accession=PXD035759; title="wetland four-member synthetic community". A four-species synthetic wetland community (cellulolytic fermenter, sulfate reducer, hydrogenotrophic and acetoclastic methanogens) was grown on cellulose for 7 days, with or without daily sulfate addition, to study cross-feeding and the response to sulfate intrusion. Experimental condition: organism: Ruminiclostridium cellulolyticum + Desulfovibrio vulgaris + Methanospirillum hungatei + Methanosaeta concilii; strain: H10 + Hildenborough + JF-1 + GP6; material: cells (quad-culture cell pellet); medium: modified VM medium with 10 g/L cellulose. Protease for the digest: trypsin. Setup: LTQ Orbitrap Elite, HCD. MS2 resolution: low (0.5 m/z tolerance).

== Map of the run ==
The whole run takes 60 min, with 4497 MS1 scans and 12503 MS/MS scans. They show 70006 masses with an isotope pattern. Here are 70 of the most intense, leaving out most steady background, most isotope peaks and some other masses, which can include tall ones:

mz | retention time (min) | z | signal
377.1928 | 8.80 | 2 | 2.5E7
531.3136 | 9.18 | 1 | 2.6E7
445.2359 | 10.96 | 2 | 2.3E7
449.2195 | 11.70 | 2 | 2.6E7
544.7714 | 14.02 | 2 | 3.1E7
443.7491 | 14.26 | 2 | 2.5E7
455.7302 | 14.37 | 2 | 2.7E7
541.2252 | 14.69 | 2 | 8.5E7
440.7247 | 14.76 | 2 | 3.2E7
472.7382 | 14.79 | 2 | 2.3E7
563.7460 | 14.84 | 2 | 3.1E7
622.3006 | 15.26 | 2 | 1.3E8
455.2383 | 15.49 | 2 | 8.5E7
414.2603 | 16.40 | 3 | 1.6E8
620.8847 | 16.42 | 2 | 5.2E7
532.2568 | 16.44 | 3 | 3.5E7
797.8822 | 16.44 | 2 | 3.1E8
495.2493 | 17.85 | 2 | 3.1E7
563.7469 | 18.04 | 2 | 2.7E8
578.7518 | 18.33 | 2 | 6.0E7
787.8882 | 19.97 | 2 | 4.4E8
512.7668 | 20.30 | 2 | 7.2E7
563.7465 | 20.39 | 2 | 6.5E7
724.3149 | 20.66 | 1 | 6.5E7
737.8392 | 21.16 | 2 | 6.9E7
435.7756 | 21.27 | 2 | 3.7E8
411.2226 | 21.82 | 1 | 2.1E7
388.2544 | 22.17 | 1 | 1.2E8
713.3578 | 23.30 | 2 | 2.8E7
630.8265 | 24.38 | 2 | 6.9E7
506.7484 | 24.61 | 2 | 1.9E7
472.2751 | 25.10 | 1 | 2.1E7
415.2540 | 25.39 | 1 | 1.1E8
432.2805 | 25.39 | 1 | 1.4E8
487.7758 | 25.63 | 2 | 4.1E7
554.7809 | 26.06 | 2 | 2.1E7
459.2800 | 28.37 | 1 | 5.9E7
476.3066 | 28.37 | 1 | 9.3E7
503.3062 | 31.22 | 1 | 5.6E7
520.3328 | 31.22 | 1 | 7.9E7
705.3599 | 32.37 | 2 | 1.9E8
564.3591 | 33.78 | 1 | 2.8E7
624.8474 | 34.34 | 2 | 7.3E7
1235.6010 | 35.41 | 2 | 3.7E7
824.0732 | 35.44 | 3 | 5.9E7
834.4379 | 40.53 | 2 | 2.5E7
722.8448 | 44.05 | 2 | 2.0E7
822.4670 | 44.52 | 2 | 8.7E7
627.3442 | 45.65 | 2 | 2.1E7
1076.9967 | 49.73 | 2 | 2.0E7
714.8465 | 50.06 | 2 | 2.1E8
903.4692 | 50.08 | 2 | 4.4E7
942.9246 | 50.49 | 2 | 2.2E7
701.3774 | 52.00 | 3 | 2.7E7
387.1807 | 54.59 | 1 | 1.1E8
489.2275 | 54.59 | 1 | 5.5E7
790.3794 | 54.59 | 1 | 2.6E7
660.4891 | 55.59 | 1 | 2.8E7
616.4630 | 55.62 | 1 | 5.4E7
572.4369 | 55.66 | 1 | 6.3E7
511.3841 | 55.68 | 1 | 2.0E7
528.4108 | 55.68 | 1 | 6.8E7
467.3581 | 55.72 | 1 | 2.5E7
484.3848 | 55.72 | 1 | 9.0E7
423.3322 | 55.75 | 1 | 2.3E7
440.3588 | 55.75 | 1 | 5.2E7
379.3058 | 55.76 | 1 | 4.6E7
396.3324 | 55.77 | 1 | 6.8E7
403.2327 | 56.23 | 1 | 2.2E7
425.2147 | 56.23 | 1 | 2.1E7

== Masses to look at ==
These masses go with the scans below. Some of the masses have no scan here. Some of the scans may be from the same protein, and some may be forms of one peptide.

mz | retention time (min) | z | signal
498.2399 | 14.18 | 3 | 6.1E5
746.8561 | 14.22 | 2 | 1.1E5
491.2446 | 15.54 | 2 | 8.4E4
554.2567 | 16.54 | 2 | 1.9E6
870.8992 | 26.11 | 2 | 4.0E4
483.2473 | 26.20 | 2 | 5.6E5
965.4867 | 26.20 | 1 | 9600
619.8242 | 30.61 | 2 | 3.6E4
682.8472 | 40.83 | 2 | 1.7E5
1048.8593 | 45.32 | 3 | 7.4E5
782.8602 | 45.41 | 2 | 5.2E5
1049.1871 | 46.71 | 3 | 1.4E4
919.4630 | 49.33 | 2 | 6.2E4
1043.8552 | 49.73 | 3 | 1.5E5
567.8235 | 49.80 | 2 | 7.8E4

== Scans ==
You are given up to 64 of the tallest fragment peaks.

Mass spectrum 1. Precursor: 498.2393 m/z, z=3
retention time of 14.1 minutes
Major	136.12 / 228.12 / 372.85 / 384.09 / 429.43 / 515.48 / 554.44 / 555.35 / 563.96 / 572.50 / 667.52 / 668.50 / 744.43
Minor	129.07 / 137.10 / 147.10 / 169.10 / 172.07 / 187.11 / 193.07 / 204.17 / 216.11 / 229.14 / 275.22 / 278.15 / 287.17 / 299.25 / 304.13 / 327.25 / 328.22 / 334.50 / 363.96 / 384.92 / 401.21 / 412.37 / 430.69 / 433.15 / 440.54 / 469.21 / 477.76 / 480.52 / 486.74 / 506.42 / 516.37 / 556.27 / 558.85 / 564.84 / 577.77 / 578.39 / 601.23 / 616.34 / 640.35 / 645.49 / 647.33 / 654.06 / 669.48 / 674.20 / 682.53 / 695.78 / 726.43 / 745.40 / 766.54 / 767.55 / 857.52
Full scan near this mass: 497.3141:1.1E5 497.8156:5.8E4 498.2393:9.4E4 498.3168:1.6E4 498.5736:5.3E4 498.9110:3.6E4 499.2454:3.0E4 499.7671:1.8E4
What each peak is:
147.10 → y1 +K
204.17 → y2 +G
275.22 → y3 +A
647.33 → y6 +SRE
744.43 → y7 +P
372.85 → y7^2
857.52 → y8 +L
429.43 → y8^2
486.74 → y9^2 +D
515.48 → y10^2 +G
572.50 → y11^2 +N
654.06 → y12^2 +Y
682.53 → y13^2 +G
645.49 → b12^2
129.07 → y1-H2O
726.43 → y7-H2O
169.10 → b2-H2O
136.12 → imm. Y
745.40 → y7 iso1
Candidate: EGYNGDLPSREAGK
Probability correct: 99%
Source protein: Small acid-soluble spore protein alpha/beta type (Ccel_3343, B8I1J7)

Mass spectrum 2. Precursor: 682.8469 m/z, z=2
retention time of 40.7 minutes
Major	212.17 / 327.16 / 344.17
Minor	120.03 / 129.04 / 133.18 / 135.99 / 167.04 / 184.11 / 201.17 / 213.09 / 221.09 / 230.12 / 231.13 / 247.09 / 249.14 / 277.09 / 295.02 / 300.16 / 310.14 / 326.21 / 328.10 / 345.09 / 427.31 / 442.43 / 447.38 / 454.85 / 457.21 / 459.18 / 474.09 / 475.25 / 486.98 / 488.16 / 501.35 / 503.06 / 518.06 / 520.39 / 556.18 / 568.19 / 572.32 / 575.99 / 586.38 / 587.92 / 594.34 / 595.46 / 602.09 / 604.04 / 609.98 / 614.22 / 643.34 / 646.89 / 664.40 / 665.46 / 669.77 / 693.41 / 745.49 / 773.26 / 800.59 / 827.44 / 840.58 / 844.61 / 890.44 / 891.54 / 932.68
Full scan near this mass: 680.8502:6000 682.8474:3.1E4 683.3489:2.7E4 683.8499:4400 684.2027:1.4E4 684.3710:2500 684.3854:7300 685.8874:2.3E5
What each peak is:
133.18 → y1 +N
247.09 → y2 +N
344.17 → y3 +P
457.21 → y4 +L
277.09 → b2 +YL
447.38 → b4 +LG
594.34 → b5 +M(+15.99)
693.41 → b6 +V
230.12 → y2-NH3
326.21 → y3-H2O
327.16 → y3-NH3
890.44 → b8-H2O
249.14 → a2
Candidate: YLLGM(+15.99)VNTLPNN
Probability correct: 99%
Source protein: cellulase (Ccel_1060, B8I9G0)

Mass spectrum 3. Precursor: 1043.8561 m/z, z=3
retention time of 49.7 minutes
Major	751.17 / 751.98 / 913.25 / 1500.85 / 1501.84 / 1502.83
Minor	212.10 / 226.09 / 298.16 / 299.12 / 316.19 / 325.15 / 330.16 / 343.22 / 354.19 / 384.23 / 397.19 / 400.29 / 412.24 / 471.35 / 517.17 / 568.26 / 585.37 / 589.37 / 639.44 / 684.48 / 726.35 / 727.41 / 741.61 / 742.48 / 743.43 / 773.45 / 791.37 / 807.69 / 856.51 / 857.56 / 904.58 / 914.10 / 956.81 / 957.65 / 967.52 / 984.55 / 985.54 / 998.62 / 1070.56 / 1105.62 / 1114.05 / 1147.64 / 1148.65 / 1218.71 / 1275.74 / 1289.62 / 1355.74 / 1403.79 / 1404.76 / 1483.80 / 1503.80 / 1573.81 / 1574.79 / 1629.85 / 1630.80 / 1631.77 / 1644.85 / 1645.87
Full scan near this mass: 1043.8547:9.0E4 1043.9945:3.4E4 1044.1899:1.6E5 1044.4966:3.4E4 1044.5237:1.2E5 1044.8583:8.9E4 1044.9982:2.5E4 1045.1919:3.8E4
What each peak is:
400.29 → y4
471.35 → y5 +A
585.37 → y6 +N
684.48 → y7 +V
741.61 → y8 +G
856.51 → y9 +N(+0.98)
984.55 → y10 +Q
1147.64 → y11 +Y
1275.74 → y12 +Q
1403.79 → y13 +Q
1500.85 → y14 +P
751.17 → y14^2
807.69 → y15^2 +I
913.25 → y17^2 +PN
956.81 → y18^2 +S
316.19 → b3 +DLS
791.37 → b8
904.58 → b9 +L
1105.62 → b12 +SGG
1218.71 → b13 +I
1629.85 → b17
967.52 → y10-NH3
298.16 → b3-H2O
773.45 → b8-H2O
857.56 → y9 iso1
985.54 → y10 iso1
1148.65 → y11 iso1
1404.76 → y13 iso1
1501.84 → y14 iso1
1630.80 → b17 iso1
Candidate: DLSVSGTMLSGGISPNIPQQYQN(+0.98)GVNAGPVK
Probability correct: 95%
Source protein: cellulase (Ccel_1060, B8I9G0)

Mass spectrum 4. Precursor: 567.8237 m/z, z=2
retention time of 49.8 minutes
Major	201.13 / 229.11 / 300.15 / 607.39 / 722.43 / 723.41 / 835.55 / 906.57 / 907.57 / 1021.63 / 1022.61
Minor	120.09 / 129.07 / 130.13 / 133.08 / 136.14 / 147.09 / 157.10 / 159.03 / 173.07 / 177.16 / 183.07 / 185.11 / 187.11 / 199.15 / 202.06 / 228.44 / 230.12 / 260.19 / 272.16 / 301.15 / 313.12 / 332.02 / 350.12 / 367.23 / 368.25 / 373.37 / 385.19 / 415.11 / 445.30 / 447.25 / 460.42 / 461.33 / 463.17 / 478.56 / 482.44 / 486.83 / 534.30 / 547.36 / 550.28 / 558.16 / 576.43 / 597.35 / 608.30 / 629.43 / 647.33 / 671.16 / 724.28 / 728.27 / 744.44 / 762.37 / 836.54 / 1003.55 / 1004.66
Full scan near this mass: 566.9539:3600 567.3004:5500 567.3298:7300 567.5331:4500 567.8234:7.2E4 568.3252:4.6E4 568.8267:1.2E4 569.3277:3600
What each peak is:
147.09 → y1 +K
260.19 → y2 +L
373.37 → y3 +L
460.42 → y4 +S
607.39 → y5 +F
722.43 → y6 +D
835.55 → y7 +I
906.57 → y8 +A
1021.63 → y9 +D
229.11 → b2 +ID
300.15 → b3 +A
762.37 → b7
129.07 → y1-H2O
1003.55 → y9-H2O
744.44 → b7-H2O
201.13 → a2
272.16 → a3
385.19 → a4
647.33 → a6
120.09 → imm. F
608.30 → y5 iso1
723.41 → y6 iso1
836.54 → y7 iso1
907.57 → y8 iso1
1022.61 → y9 iso1
Candidate: IDAIDFSLLK
Probability correct: 99%
Source protein: cellulase (Ccel_1060, B8I9G0)

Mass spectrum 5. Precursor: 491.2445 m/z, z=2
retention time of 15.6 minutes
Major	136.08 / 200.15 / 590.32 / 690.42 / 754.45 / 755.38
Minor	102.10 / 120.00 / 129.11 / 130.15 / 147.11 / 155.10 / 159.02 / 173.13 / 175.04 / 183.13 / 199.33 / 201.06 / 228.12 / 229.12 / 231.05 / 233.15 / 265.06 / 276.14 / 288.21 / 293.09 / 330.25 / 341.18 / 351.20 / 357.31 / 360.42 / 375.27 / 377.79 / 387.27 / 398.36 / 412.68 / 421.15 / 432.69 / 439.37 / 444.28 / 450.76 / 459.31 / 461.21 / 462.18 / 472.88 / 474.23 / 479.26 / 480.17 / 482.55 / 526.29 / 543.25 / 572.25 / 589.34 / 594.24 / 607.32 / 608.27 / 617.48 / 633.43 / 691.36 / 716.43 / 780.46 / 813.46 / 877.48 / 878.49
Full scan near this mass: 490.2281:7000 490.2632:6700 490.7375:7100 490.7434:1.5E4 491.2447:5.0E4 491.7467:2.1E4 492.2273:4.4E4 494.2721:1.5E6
What each peak is:
147.11 → y1 +K
351.20 → y3 +M(+15.99)G
479.26 → y4 +Q
607.32 → y5 +Q
754.45 → y6 +F
377.79 → y6^2
228.12 → b2 +NL
375.27 → b3 +F
129.11 → y1-H2O
461.21 → y4-H2O
589.34 → y5-H2O
590.32 → y5-NH3
357.31 → b3-H2O
200.15 → a2
120.00 → imm. F
480.17 → y4 iso1
608.27 → y5 iso1
755.38 → y6 iso1
Candidate: NLFQQM(+15.99)GK
Probability correct: 98%
Source protein: cellulase (Ccel_1060, B8I9G0)

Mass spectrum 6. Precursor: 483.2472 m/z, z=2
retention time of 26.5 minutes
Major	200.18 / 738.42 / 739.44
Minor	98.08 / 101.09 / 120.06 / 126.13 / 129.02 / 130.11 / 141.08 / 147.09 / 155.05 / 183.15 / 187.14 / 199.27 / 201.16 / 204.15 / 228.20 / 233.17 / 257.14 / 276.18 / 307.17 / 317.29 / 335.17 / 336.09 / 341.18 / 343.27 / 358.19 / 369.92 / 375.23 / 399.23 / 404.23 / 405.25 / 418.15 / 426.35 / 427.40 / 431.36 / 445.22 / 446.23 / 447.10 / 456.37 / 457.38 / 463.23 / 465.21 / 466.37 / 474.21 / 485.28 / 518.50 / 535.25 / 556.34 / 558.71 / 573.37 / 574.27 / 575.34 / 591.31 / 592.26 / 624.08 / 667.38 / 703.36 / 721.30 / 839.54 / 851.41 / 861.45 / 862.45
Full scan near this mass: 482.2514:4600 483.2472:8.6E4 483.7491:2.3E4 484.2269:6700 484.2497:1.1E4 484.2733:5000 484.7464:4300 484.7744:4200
Compared with scan 5, this peptide measures about 15.99 Da lighter. The peaks in common include that scan's b2, b3 and y1. Moved by the same mass: scan 5's y3 to 335.17, y4 to 463.23, y5 to 591.31, y6 to 738.42.
What each peak is:
147.09 → y1 +K
204.15 → y2 +G
335.17 → y3 +M
463.23 → y4 +Q
591.31 → y5 +Q
738.42 → y6 +F
851.41 → y7 +L
228.20 → b2 +NL
375.23 → b3 +F
129.02 → y1-H2O
187.14 → y2-NH3
445.22 → y4-H2O
446.23 → y4-NH3
574.27 → y5-NH3
358.19 → b3-NH3
485.28 → b4-H2O
200.18 → a2
120.06 → imm. F
447.10 → y4-NH3 iso1
575.34 → y5-NH3 iso1
592.26 → y5 iso1
739.44 → y6 iso1
Candidate: NLFQQMGK
Probability correct: 99%
Source protein: cellulase (Ccel_1060, B8I9G0)

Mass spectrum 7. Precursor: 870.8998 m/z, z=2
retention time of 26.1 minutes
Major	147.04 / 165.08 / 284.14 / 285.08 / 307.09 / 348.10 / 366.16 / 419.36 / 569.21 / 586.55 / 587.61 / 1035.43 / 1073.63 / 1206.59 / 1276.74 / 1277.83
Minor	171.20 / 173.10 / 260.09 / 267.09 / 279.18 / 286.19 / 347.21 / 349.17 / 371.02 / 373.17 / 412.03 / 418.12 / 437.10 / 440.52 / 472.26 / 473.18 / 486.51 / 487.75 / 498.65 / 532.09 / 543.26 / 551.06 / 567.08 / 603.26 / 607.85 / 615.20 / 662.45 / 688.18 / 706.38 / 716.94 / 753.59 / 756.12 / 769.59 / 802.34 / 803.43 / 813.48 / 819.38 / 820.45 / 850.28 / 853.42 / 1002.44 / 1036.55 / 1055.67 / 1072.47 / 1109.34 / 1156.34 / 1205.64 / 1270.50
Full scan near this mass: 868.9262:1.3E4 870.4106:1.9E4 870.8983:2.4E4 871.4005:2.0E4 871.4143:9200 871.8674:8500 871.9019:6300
What each peak is: -
Candidate: no confident match

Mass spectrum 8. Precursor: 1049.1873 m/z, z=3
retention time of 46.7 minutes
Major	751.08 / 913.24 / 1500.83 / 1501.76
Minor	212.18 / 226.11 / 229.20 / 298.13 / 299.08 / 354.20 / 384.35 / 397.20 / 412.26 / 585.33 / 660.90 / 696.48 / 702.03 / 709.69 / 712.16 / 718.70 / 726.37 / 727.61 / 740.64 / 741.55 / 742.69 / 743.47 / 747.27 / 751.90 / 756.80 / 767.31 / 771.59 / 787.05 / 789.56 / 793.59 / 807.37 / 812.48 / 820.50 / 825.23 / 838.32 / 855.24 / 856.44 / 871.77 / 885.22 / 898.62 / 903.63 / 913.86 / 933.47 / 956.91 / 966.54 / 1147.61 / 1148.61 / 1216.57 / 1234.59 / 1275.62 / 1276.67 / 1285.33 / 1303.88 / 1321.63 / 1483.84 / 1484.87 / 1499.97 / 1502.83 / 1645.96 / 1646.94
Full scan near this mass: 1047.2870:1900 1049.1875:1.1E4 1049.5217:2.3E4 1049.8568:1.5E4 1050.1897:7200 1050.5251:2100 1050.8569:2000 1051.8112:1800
Relative to scan 3, this peptide measures about 15.99 Da heavier. Shared peaks include that scan's y6, y8, y11, y12, y14, y14^2, y17^2 and y18^2. Shifted by that mass: that scan's b13 to 1234.59, b17 to 1645.96.
What each peak is:
585.33 → y6
741.55 → y8 +GV
1147.61 → y11 +YQN(+0.98)
1275.62 → y12 +Q
1500.83 → y14 +PQ
751.08 → y14^2
913.24 → y17^2 +PNI
956.91 → y18^2 +S
1234.59 → b13
1321.63 → b14 +S
709.69 → b15^2 +P
1645.96 → b17 +NI
871.77 → b18^2 +P
966.54 → y10-H2O
1483.84 → y14-NH3
1285.33 → y25-H2O^2
298.13 → b3-H2O
397.20 → b4-H2O
1216.57 → b13-H2O
1148.61 → y11 iso1
1484.87 → y14-NH3 iso1
1501.76 → y14 iso1
1646.94 → b17 iso1
Candidate: DLSVSGTM(+15.99)LSGGISPNIPQQYQN(+0.98)GVNAGPVK
Probability correct: 60%
Other contenders: DLSVSGTM(+15.99)LSGGISPNIPQQYQ(+0.98)NGVNAGPVK, probability 25%
Source protein: cellulase (Ccel_1060, B8I9G0)

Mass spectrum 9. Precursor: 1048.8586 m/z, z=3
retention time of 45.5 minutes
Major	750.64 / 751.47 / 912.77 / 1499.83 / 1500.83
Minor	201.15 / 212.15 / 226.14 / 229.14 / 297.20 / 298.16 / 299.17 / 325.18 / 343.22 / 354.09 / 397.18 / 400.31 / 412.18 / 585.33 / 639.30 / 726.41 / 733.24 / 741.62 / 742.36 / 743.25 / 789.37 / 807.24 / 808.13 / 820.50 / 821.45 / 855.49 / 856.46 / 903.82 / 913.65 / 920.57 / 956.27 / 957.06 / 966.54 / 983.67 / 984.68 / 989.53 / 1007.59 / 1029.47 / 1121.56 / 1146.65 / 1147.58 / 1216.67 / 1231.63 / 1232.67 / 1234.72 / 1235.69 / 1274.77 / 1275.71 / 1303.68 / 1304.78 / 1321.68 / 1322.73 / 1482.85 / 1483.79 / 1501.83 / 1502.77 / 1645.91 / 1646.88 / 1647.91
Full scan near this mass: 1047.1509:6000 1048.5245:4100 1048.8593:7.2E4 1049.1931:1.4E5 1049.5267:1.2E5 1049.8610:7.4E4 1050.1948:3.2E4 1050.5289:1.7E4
Compared with scan 3, the neutral mass is about 15.01 Da heavier. The peaks in common include that scan's y4, y6, y8 and y17^2.
What each peak is:
343.22 → y3 +PVK
400.31 → y4 +G
585.33 → y6 +NA
741.62 → y8 +GV
855.49 → y9 +N
983.67 → y10 +Q
1146.65 → y11 +Y
1274.77 → y12 +Q
1499.83 → y14 +PQ
750.64 → y14^2
912.77 → y17^2 +PNI
956.27 → y18^2 +S
229.14 → b2 +DL
920.57 → b9
1007.59 → b10 +S
1121.56 → b12 +GG
1234.72 → b13 +I
1321.68 → b14 +S
1645.91 → b17 +PNI
966.54 → y10-NH3
1482.85 → y14-NH3
212.15 → b2-NH3
298.16 → b3-H2O
397.18 → b4-H2O
789.37 → b8-H2O
989.53 → b10-H2O
1216.67 → b13-H2O
1303.68 → b14-H2O
201.15 → a2
807.24 → y15^2 or b8
856.46 → y9 iso1
984.68 → y10 iso1
1147.58 → y11 iso1
1235.69 → b13 iso1
1275.71 → y12 iso1
1304.78 → b14-H2O iso1
1322.73 → b14 iso1
1483.79 → y14-NH3 iso1
1500.83 → y14 iso1
Candidate: DLSVSGTM(+15.99)LSGGISPNIPQQYQNGVNAGPVK
Probability correct: 99%
Source protein: cellulase (Ccel_1060, B8I9G0)

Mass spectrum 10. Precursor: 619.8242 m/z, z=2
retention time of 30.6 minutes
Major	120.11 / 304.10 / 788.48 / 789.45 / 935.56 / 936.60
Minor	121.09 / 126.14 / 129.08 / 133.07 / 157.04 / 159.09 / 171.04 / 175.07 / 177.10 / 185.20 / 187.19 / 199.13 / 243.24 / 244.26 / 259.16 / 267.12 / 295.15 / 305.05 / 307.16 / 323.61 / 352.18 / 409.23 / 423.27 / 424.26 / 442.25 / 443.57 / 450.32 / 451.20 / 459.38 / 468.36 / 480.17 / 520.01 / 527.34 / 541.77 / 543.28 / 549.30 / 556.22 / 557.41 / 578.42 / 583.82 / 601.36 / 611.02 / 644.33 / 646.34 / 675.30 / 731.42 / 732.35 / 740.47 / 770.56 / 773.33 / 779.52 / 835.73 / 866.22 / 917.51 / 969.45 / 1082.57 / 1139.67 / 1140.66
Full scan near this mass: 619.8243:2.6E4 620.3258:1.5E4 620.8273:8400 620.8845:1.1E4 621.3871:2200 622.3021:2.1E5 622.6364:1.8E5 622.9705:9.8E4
What each peak is:
244.26 → y2 +PK
442.25 → y4 +PT
543.28 → y5 +T
644.33 → y6 +T
731.42 → y7 +S
788.48 → y8 +G
935.56 → y9 +F
468.36 → y9^2
1082.57 → y10 +F
541.77 → y10^2
1139.67 → y11 +G
157.04 → b2 +VG
304.10 → b3 +F
770.56 → y8-H2O
917.51 → y9-H2O
779.52 → b8-H2O
423.27 → a4
480.17 → a5
611.02 → precursor-H2O^2
120.11 → imm. F
732.35 → y7 iso1
789.45 → y8 iso1
936.60 → y9 iso1
1140.66 → y11 iso1
Candidate: VGFFGSTTPTPK
Probability correct: 99%
Source protein: cellulase (Ccel_1060, B8I9G0)

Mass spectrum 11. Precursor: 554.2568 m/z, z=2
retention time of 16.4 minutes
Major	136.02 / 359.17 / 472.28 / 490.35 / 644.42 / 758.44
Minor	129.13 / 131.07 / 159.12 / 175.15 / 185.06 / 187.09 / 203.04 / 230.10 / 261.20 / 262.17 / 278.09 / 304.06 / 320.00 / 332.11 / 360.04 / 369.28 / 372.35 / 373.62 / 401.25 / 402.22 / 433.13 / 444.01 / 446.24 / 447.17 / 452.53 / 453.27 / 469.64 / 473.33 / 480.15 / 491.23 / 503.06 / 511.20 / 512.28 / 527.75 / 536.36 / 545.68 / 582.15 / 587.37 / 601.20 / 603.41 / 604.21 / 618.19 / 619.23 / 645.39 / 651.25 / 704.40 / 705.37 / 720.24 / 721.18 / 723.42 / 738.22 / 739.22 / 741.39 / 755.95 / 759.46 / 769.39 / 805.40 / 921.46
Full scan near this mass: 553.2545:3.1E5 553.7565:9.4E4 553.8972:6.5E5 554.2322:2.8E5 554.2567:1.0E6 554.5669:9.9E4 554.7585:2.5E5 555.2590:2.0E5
Compared with scan 1, this peptide measures about 385.20 Da lighter. Shifted by that mass: scan 1's y6 to 262.17 (y2 here), y7 to 359.17 (y3 here), y8 to 472.28 (y4 here).
What each peak is:
175.15 → y1 +R
262.17 → y2 +S
359.17 → y3 +P
472.28 → y4 +L
587.37 → y5 +D
644.42 → y6 +G
758.44 → y7 +N
921.46 → y8 +Y
187.09 → b2 +EG
741.39 → y7-NH3
332.11 → b3-H2O
446.24 → b4-H2O
618.19 → b6-H2O
159.12 → a2
136.02 → imm. Y
360.04 → y3 iso1
473.33 → y4 iso1
645.39 → y6 iso1
759.46 → y7 iso1
Candidate: EGYNGDLPSR
Probability correct: 99%
Source protein: Small acid-soluble spore protein alpha/beta type (Ccel_3343, B8I1J7)

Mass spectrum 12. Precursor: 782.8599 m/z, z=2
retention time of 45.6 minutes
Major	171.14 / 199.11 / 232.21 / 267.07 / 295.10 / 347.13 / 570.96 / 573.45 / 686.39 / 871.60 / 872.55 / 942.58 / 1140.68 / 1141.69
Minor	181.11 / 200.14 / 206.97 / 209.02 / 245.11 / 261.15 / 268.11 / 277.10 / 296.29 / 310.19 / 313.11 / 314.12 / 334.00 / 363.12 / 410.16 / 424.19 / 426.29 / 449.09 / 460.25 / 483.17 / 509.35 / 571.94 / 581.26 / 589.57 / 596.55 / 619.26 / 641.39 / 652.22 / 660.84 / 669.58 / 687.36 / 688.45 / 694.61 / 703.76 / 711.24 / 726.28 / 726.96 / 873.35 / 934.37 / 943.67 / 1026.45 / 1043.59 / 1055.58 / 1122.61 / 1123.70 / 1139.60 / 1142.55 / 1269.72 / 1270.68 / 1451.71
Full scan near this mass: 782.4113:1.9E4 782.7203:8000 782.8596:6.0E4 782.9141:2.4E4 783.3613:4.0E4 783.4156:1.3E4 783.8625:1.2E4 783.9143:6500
What each peak is: -
Candidate: no confident match

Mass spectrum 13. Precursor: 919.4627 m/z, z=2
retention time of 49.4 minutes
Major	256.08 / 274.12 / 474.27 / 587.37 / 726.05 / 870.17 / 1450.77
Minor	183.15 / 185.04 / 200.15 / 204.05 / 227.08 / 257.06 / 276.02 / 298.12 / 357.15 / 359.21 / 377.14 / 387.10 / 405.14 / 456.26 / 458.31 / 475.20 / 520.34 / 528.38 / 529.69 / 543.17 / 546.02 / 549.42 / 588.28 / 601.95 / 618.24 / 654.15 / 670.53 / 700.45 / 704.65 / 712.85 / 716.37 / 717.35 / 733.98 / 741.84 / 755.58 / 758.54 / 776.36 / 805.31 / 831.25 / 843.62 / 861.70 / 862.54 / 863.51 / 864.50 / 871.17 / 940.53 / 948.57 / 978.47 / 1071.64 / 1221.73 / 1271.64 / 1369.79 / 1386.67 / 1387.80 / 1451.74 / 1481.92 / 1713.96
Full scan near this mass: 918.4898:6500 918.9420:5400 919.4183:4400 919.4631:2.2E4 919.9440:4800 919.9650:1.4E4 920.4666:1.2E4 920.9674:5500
What each peak is: -
Candidate: no reliable match

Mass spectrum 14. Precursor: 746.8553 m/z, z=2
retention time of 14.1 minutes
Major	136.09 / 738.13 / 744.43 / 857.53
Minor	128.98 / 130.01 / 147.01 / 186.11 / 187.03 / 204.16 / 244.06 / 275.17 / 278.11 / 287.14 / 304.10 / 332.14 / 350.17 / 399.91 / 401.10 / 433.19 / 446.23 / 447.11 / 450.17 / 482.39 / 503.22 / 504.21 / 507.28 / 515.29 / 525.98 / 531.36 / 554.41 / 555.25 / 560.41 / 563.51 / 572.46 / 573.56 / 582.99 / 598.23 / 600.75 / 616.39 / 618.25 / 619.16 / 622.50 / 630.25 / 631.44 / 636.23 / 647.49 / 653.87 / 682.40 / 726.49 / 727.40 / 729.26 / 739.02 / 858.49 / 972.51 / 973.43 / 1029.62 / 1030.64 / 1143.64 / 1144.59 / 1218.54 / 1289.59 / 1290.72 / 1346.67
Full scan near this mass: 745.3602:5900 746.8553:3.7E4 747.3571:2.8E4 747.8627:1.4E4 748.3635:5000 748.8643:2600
Same neutral mass as scan 1, in a different charge state and at about the same time. Shared peaks include scan 1's y3, y6, y7, y8, y10^2, y11^2, y12^2 and y13^2.
What each peak is:
147.01 → y1 +K
204.16 → y2 +G
275.17 → y3 +A
560.41 → y5 +RE
647.49 → y6 +S
744.43 → y7 +P
857.53 → y8 +L
972.51 → y9 +D
1029.62 → y10 +G
515.29 → y10^2
1143.64 → y11 +N
572.46 → y11^2
653.87 → y12^2 +Y
682.40 → y13^2 +G
350.17 → b3 +EGY
636.23 → b6 +NGD
1218.54 → b11
186.11 → y2-H2O
630.25 → y6-NH3
726.49 → y7-H2O
727.40 → y7-NH3
563.51 → y11-H2O^2
332.14 → b3-H2O
446.23 → b4-H2O
503.22 → b5-H2O
618.25 → b6-H2O
738.13 → precursor-H2O^2
136.09 → imm. Y
858.49 → y8 iso1
973.43 → y9 iso1
1030.64 → y10 iso1
1144.59 → y11 iso1
Candidate: EGYNGDLPSREAGK
Probability correct: 99%
Source protein: Small acid-soluble spore protein alpha/beta type (Ccel_3343, B8I1J7)

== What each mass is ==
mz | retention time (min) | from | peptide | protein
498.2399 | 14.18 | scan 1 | EGYNGDLPSREAGK | Small acid-soluble spore protein alpha/beta type (B8I1J7)
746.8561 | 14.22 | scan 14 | EGYNGDLPSREAGK | Small acid-soluble spore protein alpha/beta type (B8I1J7)
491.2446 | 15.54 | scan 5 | NLFQQM(+15.99)GK | cellulase (B8I9G0)
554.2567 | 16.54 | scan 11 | EGYNGDLPSR | Small acid-soluble spore protein alpha/beta type (B8I1J7)
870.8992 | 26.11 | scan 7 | unassigned | -
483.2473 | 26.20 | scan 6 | NLFQQMGK | cellulase (B8I9G0)
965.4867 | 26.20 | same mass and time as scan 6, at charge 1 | NLFQQMGK | cellulase (B8I9G0)
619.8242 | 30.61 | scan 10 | VGFFGSTTPTPK | cellulase (B8I9G0)
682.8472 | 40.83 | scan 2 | YLLGM(+15.99)VNTLPNN | cellulase (B8I9G0)
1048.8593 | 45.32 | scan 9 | DLSVSGTM(+15.99)LSGGISPNIPQQYQNGVNAGPVK | cellulase (B8I9G0)
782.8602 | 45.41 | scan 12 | unassigned | -
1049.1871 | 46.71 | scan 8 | DLSVSGTM(+15.99)LSGGISPNIPQQYQN(+0.98)GVNAGPVK (site uncertain) | cellulase (B8I9G0)
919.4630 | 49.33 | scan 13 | unassigned | -
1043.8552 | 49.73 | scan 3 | DLSVSGTMLSGGISPNIPQQYQN(+0.98)GVNAGPVK | cellulase (B8I9G0)
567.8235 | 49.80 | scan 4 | IDAIDFSLLK | cellulase (B8I9G0)

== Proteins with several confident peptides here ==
- Scans 1, 11 and 14: 2 peptides of Small acid-soluble spore protein alpha/beta type (Ccel_3343, B8I1J7). These scans cover residues 30-43 of its 63 residues.
- Scans 2, 3, 4, 5, 6, 8, 9 and 10: 5 peptides of cellulase (Ccel_1060, B8I9G0). These scans cover residues 71-101, 126-133, 221-232, 242-251 and 284-295 of its 295 residues.